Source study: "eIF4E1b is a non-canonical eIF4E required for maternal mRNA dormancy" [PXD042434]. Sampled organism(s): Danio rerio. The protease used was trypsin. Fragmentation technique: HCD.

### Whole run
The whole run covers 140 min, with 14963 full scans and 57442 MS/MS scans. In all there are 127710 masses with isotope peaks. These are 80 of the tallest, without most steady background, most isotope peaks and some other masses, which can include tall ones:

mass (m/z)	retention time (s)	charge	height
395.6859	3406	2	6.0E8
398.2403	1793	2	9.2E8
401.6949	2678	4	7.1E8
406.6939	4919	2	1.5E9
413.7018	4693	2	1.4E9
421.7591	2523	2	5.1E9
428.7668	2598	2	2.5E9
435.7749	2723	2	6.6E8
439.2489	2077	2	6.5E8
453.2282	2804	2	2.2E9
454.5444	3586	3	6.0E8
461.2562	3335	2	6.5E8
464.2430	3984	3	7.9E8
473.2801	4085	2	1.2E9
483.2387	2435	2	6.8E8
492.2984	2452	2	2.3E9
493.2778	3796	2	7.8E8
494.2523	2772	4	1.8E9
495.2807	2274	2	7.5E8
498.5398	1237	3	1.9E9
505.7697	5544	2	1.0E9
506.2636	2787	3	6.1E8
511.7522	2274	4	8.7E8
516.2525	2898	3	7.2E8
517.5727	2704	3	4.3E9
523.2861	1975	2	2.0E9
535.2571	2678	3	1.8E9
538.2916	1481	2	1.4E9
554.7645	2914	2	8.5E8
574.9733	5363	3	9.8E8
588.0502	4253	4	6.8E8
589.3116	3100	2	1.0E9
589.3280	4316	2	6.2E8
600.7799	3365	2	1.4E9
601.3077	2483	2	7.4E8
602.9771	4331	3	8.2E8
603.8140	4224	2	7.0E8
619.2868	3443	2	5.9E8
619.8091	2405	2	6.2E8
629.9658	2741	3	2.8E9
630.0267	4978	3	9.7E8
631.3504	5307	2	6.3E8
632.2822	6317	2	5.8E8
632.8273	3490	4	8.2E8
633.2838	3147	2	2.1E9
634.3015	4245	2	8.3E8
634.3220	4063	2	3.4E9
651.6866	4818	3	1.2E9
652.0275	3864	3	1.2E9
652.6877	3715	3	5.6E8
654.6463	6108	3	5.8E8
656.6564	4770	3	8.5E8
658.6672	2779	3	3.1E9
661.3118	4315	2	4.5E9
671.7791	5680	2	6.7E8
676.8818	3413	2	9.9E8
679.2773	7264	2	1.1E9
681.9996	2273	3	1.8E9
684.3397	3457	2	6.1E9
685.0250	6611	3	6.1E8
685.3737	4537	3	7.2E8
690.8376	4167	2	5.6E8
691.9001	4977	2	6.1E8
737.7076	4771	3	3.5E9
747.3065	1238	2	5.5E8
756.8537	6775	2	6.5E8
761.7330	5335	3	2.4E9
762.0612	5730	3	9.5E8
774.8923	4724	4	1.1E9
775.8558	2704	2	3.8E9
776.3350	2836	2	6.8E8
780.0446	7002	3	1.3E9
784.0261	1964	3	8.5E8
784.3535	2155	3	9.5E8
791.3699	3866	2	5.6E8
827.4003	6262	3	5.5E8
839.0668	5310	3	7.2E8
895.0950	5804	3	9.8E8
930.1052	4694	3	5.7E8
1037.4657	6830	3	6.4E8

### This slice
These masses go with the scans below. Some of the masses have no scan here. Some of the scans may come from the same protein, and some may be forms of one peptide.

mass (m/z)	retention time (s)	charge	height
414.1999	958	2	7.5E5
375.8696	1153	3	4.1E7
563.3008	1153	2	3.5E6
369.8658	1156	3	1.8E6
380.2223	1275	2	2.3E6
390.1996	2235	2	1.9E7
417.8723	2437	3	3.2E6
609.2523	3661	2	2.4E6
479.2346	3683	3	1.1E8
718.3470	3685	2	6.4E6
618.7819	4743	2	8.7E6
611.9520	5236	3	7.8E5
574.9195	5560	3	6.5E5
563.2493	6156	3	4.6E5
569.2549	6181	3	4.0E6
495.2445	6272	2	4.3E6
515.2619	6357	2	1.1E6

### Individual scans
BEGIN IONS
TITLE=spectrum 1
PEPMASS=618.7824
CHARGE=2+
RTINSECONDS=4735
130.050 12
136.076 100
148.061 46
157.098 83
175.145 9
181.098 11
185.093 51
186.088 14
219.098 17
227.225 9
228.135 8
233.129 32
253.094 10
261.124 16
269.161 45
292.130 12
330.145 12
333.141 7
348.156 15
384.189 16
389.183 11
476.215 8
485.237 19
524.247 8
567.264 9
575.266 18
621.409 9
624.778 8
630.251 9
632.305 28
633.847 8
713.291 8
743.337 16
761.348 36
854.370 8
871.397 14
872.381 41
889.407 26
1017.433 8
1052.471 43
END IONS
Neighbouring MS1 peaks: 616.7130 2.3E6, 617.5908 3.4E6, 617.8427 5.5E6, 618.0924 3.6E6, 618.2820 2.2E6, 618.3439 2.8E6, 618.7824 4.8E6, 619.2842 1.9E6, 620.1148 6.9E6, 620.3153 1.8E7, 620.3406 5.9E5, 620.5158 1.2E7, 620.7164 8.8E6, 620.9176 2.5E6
Leading candidate: SPYQEFTDHL
Reliability: confident
Source protein: Small ribosomal subunit protein uS5 (rps2, Q6NWC3)
Peak assignments:
ion	m/z
immonium Y	136.08
a2	157.10
b2	185.09
int PY-CO	233.13
int DH	253.09
int PY	261.12
y2	269.16
int YQ	292.13
b3-H2O	330.15
b3	348.16
y3	384.19
int PYQ	389.18
b4	476.22
y4	485.24
y9^2	575.27
y5	632.31
y6-H2O	743.34
y6	761.35
y7-H2O	871.40
y7-NH3	872.38
y7	889.41
y8	1052.47

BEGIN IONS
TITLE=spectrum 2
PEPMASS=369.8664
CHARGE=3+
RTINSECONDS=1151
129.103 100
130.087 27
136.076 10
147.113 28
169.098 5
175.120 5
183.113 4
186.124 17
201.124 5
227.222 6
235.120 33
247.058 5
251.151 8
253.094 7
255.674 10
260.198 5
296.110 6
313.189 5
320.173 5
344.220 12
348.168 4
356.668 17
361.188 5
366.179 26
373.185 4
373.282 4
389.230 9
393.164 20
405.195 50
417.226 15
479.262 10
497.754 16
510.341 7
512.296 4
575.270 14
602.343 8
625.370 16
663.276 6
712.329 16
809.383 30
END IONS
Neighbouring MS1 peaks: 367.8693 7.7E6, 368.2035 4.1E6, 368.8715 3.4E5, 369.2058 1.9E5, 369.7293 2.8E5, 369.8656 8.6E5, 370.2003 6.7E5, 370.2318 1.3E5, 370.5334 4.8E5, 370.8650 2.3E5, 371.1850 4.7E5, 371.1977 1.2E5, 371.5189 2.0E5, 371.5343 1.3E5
Leading candidate: IGKPHT[-18.0106]VPC[+45.9877]K
Reliability: possible
Source protein: Small ribosomal subunit protein uS5 (rps2, Q6NWC3), if the peptide is right
Peak assignments:
ion	m/z
y1-H2O	129.10
y1-NH3	130.09
y1	147.11
y2	296.11
int HT[-18.0106]V	320.17
y6^2	356.67
y3	393.16
y7^2	405.20
int PHT[-18.0106]V	417.23
y9^2	497.75
y5	575.27
int PHT[-18.0106]VPC[+45.9877]	663.28
y6	712.33
y7	809.38

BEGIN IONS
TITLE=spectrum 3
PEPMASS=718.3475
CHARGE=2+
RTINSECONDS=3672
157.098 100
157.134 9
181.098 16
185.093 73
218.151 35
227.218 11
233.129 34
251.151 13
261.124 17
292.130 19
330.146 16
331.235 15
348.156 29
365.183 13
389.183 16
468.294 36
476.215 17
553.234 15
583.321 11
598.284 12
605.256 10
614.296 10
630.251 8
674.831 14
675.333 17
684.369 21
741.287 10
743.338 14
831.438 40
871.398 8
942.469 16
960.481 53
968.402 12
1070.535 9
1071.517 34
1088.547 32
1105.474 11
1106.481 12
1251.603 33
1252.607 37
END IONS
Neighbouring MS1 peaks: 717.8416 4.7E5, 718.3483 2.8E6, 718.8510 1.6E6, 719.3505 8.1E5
Against scan 1, the neutral mass is about 199.13 Da heavier. Shared peaks include scan 1's b2, b3 and b4. Moved by the same mass: that scan's y2 to 468.29 (y4 here), y3 to 583.32 (y5 here), y4 to 684.37 (y6 here), y5 to 831.44 (y7 here), y6 to 960.48 (y8 here).
Leading candidate: SPYQEFTDHLAK
Reliability: confident
Source protein: Small ribosomal subunit protein uS5 (rps2, Q6NWC3)
Peak assignments:
ion	m/z
a2	157.10
b2	185.09
y2	218.15
int PY-CO	233.13
int HL	251.15
int PY	261.12
int YQ	292.13
b3-H2O	330.15
y3	331.24
b3	348.16
int PYQ	389.18
y4	468.29
b4	476.22
b9^2	553.23
y5	583.32
b5	605.26
y11^2	674.83
y11^2 isotope	675.33
y6	684.37
y7	831.44
y8-H2O	942.47
y8	960.48
b8	968.40
y9-H2O	1070.54
y9-NH3	1071.52
y9	1088.55
y10	1251.60
y10 isotope	1252.61

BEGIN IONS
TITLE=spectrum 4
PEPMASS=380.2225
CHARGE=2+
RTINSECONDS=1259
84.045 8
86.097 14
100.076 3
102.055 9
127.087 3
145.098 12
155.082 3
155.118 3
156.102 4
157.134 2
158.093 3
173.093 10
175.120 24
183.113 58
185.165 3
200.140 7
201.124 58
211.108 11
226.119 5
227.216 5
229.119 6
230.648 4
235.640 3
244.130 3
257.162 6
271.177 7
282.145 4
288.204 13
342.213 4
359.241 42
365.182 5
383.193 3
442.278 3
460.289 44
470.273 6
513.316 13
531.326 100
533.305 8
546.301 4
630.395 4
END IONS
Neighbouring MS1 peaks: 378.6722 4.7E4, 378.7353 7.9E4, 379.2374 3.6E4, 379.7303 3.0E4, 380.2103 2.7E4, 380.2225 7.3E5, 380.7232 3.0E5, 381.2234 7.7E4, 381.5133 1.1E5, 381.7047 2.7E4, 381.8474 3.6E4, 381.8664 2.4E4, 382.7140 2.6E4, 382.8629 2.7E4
Leading candidate: EVATAIR
Reliability: confident
Source protein: Small ribosomal subunit protein uS5 (rps2, Q6NWC3)
Peak assignments:
ion	m/z
immonium E-H2O	84.05
immonium L/I	86.10
a1	102.06
int AT-CO	145.10
int AT-H2O	155.08
y1-NH3	158.09
int AT	173.09
y1	175.12
a2	201.12
b2-H2O	211.11
int ATA-H2O	226.12
b2	229.12
y4^2	230.65
int ATA	244.13
y5-H2O^2	257.16
y2-NH3	271.18
b3-H2O	282.15
y2	288.20
y3-NH3	342.21
y3	359.24
b4-H2O	383.19
y4-H2O	442.28
y4	460.29
y5-H2O	513.32
y5	531.33
y6	630.40

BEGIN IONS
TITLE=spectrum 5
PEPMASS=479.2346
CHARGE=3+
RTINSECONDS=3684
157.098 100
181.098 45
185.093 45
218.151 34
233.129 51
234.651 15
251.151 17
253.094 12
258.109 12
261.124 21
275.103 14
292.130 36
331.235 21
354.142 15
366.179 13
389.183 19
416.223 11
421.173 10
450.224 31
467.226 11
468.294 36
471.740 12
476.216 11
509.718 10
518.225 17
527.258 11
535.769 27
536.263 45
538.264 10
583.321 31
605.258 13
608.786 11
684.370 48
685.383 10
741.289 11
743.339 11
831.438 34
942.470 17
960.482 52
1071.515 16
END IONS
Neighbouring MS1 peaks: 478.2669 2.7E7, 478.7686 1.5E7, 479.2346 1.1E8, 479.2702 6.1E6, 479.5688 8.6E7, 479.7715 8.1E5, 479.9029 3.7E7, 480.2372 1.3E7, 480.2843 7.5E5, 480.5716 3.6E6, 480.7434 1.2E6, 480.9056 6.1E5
Same neutral mass as scan 3, at another charge and at about the same time. Recurring here: that scan's b5, y2, y3, y4, y5, y6, y7 and y8.
Leading candidate: SPYQEFTDHLAK
Reliability: confident
Source protein: Small ribosomal subunit protein uS5 (rps2, Q6NWC3)
Peak assignments:
ion	m/z
a2	157.10
b2	185.09
y2	218.15
int PY-CO	233.13
y4^2	234.65
int HL	251.15
int DH	253.09
int QE	258.11
int PY	261.12
int YQ	292.13
y3	331.24
int TDH	354.14
int DHL	366.18
int PYQ	389.18
y7^2	416.22
int YQE	421.17
y11^3	450.22
int TDHL	467.23
y4	468.29
y8-H2O^2	471.74
b4	476.22
int PYQE	518.23
y9-H2O^2	535.77
y9-NH3^2	536.26
y5	583.32
b5	605.26
y6	684.37
y7	831.44
y8-H2O	942.47
y8	960.48
y9-NH3	1071.52

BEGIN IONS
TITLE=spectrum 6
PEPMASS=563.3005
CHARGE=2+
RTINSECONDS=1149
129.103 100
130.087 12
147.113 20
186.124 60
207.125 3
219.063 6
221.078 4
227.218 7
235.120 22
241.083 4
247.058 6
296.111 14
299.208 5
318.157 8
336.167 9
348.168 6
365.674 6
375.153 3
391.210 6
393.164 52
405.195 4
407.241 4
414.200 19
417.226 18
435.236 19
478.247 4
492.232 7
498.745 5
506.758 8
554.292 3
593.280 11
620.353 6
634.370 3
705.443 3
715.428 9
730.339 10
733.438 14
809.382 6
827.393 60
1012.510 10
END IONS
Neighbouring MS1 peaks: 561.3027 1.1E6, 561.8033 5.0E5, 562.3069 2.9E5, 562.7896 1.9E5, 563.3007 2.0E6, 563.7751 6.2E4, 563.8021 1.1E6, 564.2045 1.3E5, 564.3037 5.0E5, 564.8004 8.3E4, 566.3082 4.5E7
Leading candidate: IGKPHTVPC[+45.9877]K
Reliability: probable
Source protein: Small ribosomal subunit protein uS5 (rps2, Q6NWC3)
Peak assignments:
ion	m/z
y1-H2O	129.10
y1-NH3	130.09
y1	147.11
int GK	186.12
int PH-CO	207.13
int PC[+45.9877]-CO	219.06
int PH	235.12
int PC[+45.9877]	247.06
y2	296.11
b3	299.21
int PHT-H2O	318.16
int PHT	336.17
y6^2	365.67
y3-H2O	375.15
y3	393.16
y7-H2O^2	405.20
y7^2	414.20
int PHTV	435.24
y8^2	478.25
y4	492.23
y9^2	506.76
parent-H2O^2	554.29
y5	593.28
b6	634.37
a7	705.44
b7-H2O	715.43
y6	730.34
b7	733.44
y7-H2O	809.38
y7	827.39
y9	1012.51

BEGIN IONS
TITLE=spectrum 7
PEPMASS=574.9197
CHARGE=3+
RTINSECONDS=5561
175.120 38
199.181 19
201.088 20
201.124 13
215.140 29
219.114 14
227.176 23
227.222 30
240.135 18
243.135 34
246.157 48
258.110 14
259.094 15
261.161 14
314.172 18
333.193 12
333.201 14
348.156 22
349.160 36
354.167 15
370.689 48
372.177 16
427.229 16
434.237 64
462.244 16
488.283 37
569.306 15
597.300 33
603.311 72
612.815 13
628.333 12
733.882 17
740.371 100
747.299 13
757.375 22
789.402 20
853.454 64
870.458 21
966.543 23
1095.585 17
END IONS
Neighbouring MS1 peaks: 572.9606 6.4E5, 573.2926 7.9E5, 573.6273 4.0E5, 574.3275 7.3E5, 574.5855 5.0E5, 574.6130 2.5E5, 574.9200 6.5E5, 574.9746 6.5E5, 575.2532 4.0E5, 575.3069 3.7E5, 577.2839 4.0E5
Leading candidate: LLMM[+15.9949]AGIDDC[+45.9877]YTSAR picked at isotope +1
Reliability: possible
Other contenders: LLM[+15.9949]MAGIDDC[+45.9877]YTSAR picked at isotope +1, unlikely
Localization is not certain.
Source protein: Small ribosomal subunit protein uS5 (rps2, Q6NWC3), if the peptide is right
Peak assignments for the leading candidate:
ion	m/z
y1	175.12
a2	199.18
b2	227.18
y2	246.16
y3	333.19
y4	434.24
y5	597.30

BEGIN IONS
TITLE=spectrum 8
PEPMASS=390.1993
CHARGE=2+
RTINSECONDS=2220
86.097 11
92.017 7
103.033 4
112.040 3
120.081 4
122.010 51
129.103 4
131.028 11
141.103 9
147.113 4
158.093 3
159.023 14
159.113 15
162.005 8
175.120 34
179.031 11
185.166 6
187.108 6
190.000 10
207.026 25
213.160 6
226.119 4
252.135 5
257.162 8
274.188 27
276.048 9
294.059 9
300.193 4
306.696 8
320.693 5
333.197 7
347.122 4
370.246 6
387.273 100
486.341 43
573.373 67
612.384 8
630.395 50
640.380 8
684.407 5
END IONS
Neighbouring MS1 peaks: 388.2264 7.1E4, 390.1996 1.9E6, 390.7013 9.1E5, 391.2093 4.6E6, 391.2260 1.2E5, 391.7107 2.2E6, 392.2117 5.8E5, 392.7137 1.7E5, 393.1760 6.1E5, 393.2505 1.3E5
Leading candidate: C[+45.9877]GSVLVR
Reliability: probable
Source protein: Small ribosomal subunit protein uS5 (rps2, Q6NWC3)
Peak assignments:
ion	m/z
immonium L/I	86.10
a1	122.01
y1-NH3	158.09
int SV-CO	159.11
y1	175.12
a2	179.03
int VL-CO	185.17
int SV	187.11
b2	207.03
int VL	213.16
y2-NH3	257.16
y2	274.19
b3-H2O	276.05
b3	294.06
int SVL	300.19
y6-H2O^2	306.70
y3-NH3	370.25
y3	387.27
y4	486.34
y5	573.37
y6-H2O	612.38
y6	630.40

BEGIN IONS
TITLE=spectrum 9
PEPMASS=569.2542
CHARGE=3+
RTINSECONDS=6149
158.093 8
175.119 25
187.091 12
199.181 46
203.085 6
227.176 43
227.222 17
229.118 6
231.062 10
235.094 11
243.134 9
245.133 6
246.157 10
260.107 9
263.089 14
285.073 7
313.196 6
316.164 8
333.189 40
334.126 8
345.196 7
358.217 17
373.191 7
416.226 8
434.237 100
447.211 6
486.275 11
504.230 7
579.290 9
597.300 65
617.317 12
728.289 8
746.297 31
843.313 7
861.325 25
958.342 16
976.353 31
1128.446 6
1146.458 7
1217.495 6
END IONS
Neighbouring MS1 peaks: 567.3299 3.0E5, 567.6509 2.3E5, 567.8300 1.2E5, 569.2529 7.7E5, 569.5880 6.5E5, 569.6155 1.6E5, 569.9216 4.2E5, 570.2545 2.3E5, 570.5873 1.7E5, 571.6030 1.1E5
Leading candidate: LLMMAGIDDC[+45.9877]YTSAR
Reliability: probable
Source protein: Small ribosomal subunit protein uS5 (rps2, Q6NWC3)
Peak assignments:
ion	m/z
y1-NH3	158.09
y1	175.12
a2	199.18
int MA	203.09
b2	227.18
int ID	229.12
int DD	231.06
int MM-CO	235.09
int LM	245.13
y2	246.16
int MAG	260.11
int MM	263.09
y3-NH3	316.16
y3	333.19
int MMA	334.13
b3	358.22
int MAGI	373.19
y4-H2O	416.23
y4	434.24
int LMMA	447.21
y5-H2O	579.29
y5	597.30
b6	617.32
y6-H2O	728.29
y6	746.30
y7-H2O	843.31
y7	861.33
y8-H2O	958.34
y8	976.35
y10-H2O	1128.45
y10	1146.46
y11	1217.50

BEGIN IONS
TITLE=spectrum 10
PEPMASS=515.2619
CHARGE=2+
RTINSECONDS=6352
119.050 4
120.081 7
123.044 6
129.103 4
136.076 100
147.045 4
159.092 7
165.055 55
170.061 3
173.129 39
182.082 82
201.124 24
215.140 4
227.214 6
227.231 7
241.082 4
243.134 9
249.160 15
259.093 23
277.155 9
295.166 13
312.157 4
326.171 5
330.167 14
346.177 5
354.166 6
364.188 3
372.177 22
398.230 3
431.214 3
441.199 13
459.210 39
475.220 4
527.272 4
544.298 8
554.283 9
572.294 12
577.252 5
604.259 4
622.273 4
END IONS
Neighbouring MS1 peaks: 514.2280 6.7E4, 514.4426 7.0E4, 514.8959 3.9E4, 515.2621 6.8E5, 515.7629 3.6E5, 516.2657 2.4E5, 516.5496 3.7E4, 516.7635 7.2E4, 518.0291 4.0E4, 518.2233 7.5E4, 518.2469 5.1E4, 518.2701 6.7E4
Leading candidate: SLEEIYLY
Reliability: confident
Source protein: Small ribosomal subunit protein uS5 (rps2, Q6NWC3)
Peak assignments:
ion	m/z
immonium Y	136.08
a2	173.13
y1	182.08
b2	201.12
int LE-CO	215.14
int EE-H2O	241.08
int LE	243.13
int EE	259.09
y2-H2O	277.16
y2	295.17
b3-H2O	312.16
b3	330.17
int LEE-H2O	354.17
int LEE	372.18
a4	431.21
b4-H2O	441.20
b4	459.21
a5	544.30
b5-H2O	554.28
b5	572.29

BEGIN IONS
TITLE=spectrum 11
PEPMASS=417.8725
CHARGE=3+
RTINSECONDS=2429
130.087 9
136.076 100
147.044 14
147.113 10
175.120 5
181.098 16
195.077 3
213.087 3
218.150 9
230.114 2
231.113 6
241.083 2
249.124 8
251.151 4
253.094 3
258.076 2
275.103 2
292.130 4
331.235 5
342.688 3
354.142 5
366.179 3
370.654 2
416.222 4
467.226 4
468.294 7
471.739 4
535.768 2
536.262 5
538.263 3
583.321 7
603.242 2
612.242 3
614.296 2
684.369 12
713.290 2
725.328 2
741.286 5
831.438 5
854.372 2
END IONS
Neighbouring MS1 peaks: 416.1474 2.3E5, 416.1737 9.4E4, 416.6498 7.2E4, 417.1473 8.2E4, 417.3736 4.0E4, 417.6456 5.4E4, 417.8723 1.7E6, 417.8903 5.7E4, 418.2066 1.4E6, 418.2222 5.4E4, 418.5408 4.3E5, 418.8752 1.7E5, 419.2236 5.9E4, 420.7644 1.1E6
Against scan 3, this peptide measures about 184.08 Da lighter. Recurring here: scan 3's y2, y3, y4, y5, y6 and y7. Shifted by that mass: scan 3's b4 to 292.13 (b2 here).
Leading candidate: YQEFTDHLAK
Reliability: confident
Source protein: Small ribosomal subunit protein uS5 (rps2, Q6NWC3)
Peak assignments:
ion	m/z
y1-NH3	130.09
immonium Y	136.08
y1	147.11
y2	218.15
int FT-H2O	231.11
int FT	249.12
int HL	251.15
int DH	253.09
b2-NH3	275.10
b2	292.13
y3	331.24
y6^2	342.69
int TDH	354.14
int DHL	366.18
y7^2	416.22
int TDHL	467.23
y4	468.29
y8-H2O^2	471.74
y9-H2O^2	535.77
y9-NH3^2	536.26
y5	583.32
y6	684.37
y7	831.44

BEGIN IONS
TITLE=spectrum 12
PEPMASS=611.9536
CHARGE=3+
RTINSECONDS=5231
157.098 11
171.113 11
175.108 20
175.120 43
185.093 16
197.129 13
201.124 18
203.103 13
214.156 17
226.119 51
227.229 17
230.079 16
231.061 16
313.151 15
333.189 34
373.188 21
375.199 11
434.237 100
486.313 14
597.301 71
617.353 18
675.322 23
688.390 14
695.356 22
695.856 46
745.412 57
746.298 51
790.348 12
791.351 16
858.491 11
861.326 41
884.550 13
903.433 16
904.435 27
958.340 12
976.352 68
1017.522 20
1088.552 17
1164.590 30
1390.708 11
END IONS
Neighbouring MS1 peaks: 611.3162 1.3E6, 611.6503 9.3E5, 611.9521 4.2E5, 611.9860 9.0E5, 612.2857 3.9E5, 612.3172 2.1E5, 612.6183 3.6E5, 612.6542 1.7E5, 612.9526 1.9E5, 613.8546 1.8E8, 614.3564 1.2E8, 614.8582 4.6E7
Relative to scan 9, this peptide measures about 128.10 Da heavier. The peaks in common include scan 9's y1, y3, y4, y5, y6, y7 and y8. Moved by the same mass: that scan's b3 to 486.31 (b4 here), b6 to 745.41 (b7 here).
Leading candidate: KLLMMAGIDDC[+45.9877]YTSAR
Reliability: probable
Source protein: Small ribosomal subunit protein uS5 (rps2, Q6NWC3)
Peak assignments:
ion	m/z
int GI	171.11
y1	175.12
int DD	231.06
y3	333.19
y4	434.24
b4	486.31
y5	597.30
b5	617.35
b6	688.39
b7	745.41
y6	746.30
b8	858.49
y7	861.33
y8-H2O	958.34
y8	976.35
b10	1088.55

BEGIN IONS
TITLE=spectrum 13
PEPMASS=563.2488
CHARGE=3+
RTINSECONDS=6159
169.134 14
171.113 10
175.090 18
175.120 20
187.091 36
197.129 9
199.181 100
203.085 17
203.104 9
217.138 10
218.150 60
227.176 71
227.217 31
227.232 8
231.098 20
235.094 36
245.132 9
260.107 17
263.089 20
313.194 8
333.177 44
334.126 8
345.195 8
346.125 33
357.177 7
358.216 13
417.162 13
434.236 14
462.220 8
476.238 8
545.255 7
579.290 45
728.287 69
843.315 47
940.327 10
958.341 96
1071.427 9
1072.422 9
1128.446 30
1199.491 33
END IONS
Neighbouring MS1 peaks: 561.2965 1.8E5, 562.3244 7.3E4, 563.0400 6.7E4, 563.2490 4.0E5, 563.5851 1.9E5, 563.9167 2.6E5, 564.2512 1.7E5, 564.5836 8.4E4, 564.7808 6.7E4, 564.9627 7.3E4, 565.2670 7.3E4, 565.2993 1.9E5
Leading candidate: not identified

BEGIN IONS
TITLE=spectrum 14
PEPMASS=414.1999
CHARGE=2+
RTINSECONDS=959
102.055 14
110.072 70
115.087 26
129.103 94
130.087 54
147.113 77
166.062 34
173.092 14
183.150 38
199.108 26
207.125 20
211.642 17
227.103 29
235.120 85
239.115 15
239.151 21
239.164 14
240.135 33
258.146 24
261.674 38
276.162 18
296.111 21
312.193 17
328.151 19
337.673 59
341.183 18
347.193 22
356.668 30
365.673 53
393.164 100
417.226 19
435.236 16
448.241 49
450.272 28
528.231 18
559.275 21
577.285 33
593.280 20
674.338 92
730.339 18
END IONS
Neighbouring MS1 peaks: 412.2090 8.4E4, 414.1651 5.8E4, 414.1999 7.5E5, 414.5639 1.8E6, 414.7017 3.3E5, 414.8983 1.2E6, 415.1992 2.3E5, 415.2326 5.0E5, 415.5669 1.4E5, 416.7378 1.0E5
Compared with scan 6, the neutral mass is about 298.20 Da lighter. Recurring here: scan 6's y1, y2, y3, y5, y6 and y6^2. Moved by the same mass: that scan's b7 to 435.24 (b4 here).
Leading candidate: PHTVPC[+45.9877]K
Reliability: probable
Source protein: Small ribosomal subunit protein uS5 (rps2, Q6NWC3)
Peak assignments:
ion	m/z
immonium H	110.07
y1-H2O	129.10
y1-NH3	130.09
y1	147.11
a2	207.13
b2	235.12
int HT	239.12
y2	296.11
y6-H2O^2	356.67
y6^2	365.67
y3	393.16
b4-H2O	417.23
b4	435.24
y5	593.28
y6	730.34

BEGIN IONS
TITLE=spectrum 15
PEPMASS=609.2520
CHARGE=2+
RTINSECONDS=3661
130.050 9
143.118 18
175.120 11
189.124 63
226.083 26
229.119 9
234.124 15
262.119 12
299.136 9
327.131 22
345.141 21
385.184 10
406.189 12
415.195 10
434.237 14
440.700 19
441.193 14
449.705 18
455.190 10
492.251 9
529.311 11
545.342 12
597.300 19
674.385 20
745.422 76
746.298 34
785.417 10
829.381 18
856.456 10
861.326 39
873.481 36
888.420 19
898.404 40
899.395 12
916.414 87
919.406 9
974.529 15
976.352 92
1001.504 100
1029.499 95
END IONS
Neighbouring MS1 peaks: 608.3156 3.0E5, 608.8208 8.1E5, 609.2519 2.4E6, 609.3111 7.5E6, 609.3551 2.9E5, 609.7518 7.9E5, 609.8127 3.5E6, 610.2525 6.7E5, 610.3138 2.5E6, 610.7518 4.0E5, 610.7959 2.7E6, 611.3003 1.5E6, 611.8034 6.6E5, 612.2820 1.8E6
Against scan 9, the neutral mass is about 488.25 Da lighter. The peaks in common include that scan's y1, y4, y5, y6, y7 and y8.
Leading candidate: AGIDDC[+45.9877]YTSAR
Reliability: probable
Source protein: Small ribosomal subunit protein uS5 (rps2, Q6NWC3)
Peak assignments:
ion	m/z
y1	175.12
y4	434.24
y5	597.30
y6	746.30
y7	861.33
y8	976.35

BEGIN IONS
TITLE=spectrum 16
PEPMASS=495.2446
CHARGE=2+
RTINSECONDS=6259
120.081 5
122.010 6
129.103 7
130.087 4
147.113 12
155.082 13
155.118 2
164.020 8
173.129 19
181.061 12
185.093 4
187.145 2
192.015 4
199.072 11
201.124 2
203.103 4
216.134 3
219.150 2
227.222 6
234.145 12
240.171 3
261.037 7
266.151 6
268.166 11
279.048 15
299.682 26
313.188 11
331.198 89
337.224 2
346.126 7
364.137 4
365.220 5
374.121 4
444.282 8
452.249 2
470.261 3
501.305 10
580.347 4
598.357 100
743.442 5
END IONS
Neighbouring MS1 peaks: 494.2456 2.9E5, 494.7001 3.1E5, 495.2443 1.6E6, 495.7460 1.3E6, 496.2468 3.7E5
Leading candidate: [+42.0106]-C[+45.9877]SIPGLPSK
Reliability: probable
Source protein: Tudor domain-containing 6 (tdrd6, F1R237)
Peak assignments:
ion	m/z
y1-H2O	129.10
y1-NH3	130.09
y1	147.11
int PG	155.08
a1	164.02
int SI-CO	173.13
int PS	185.09
b1	192.02
int SI	201.12
y2-H2O	216.13
y2	234.15
b2-H2O	261.04
int IPG	268.17
b2	279.05
y6^2	299.68
y3-H2O	313.19
y3	331.20
a3	364.14
int PGLP	365.22
b3-H2O	374.12
y4	444.28
int PGLPS	452.25
y5	501.31
y6-H2O	580.35
y6	598.36

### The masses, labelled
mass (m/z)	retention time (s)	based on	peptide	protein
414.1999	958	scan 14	PHTVPC[+45.9877]K	rps2
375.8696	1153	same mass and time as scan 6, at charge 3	IGKPHTVPC[+45.9877]K	rps2
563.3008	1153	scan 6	IGKPHTVPC[+45.9877]K	rps2
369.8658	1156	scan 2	IGKPHT[-18.0106]VPC[+45.9877]K (only a guess)	rps2, if the peptide is right
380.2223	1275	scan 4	EVATAIR	rps2
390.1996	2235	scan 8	C[+45.9877]GSVLVR	rps2
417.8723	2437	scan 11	YQEFTDHLAK	rps2
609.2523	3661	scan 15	AGIDDC[+45.9877]YTSAR	rps2
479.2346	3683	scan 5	SPYQEFTDHLAK	rps2
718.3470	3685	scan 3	SPYQEFTDHLAK	rps2
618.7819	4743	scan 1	SPYQEFTDHL	rps2
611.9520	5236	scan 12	KLLMMAGIDDC[+45.9877]YTSAR	rps2
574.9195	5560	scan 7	LLMM[+15.9949]AGIDDC[+45.9877]YTSAR picked at isotope +1 (uncertain)	rps2, if the peptide is right
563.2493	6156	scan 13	unlabelled	-
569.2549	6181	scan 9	LLMMAGIDDC[+45.9877]YTSAR	rps2
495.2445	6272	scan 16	[+42.0106]-C[+45.9877]SIPGLPSK	tdrd6
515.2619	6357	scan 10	SLEEIYLY	rps2

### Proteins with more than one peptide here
- Scans 1, 3, 4, 5, 6, 8, 9, 10, 11, 12, 14 and 15: 11 peptides of Small ribosomal subunit protein uS5 (rps2, Q6NWC3). These scans cover residues 63-70, 132-138, 160-169, 174-180, 198-213 and 250-261 of its 280 residues. Scans 2 and 7 may belong here too.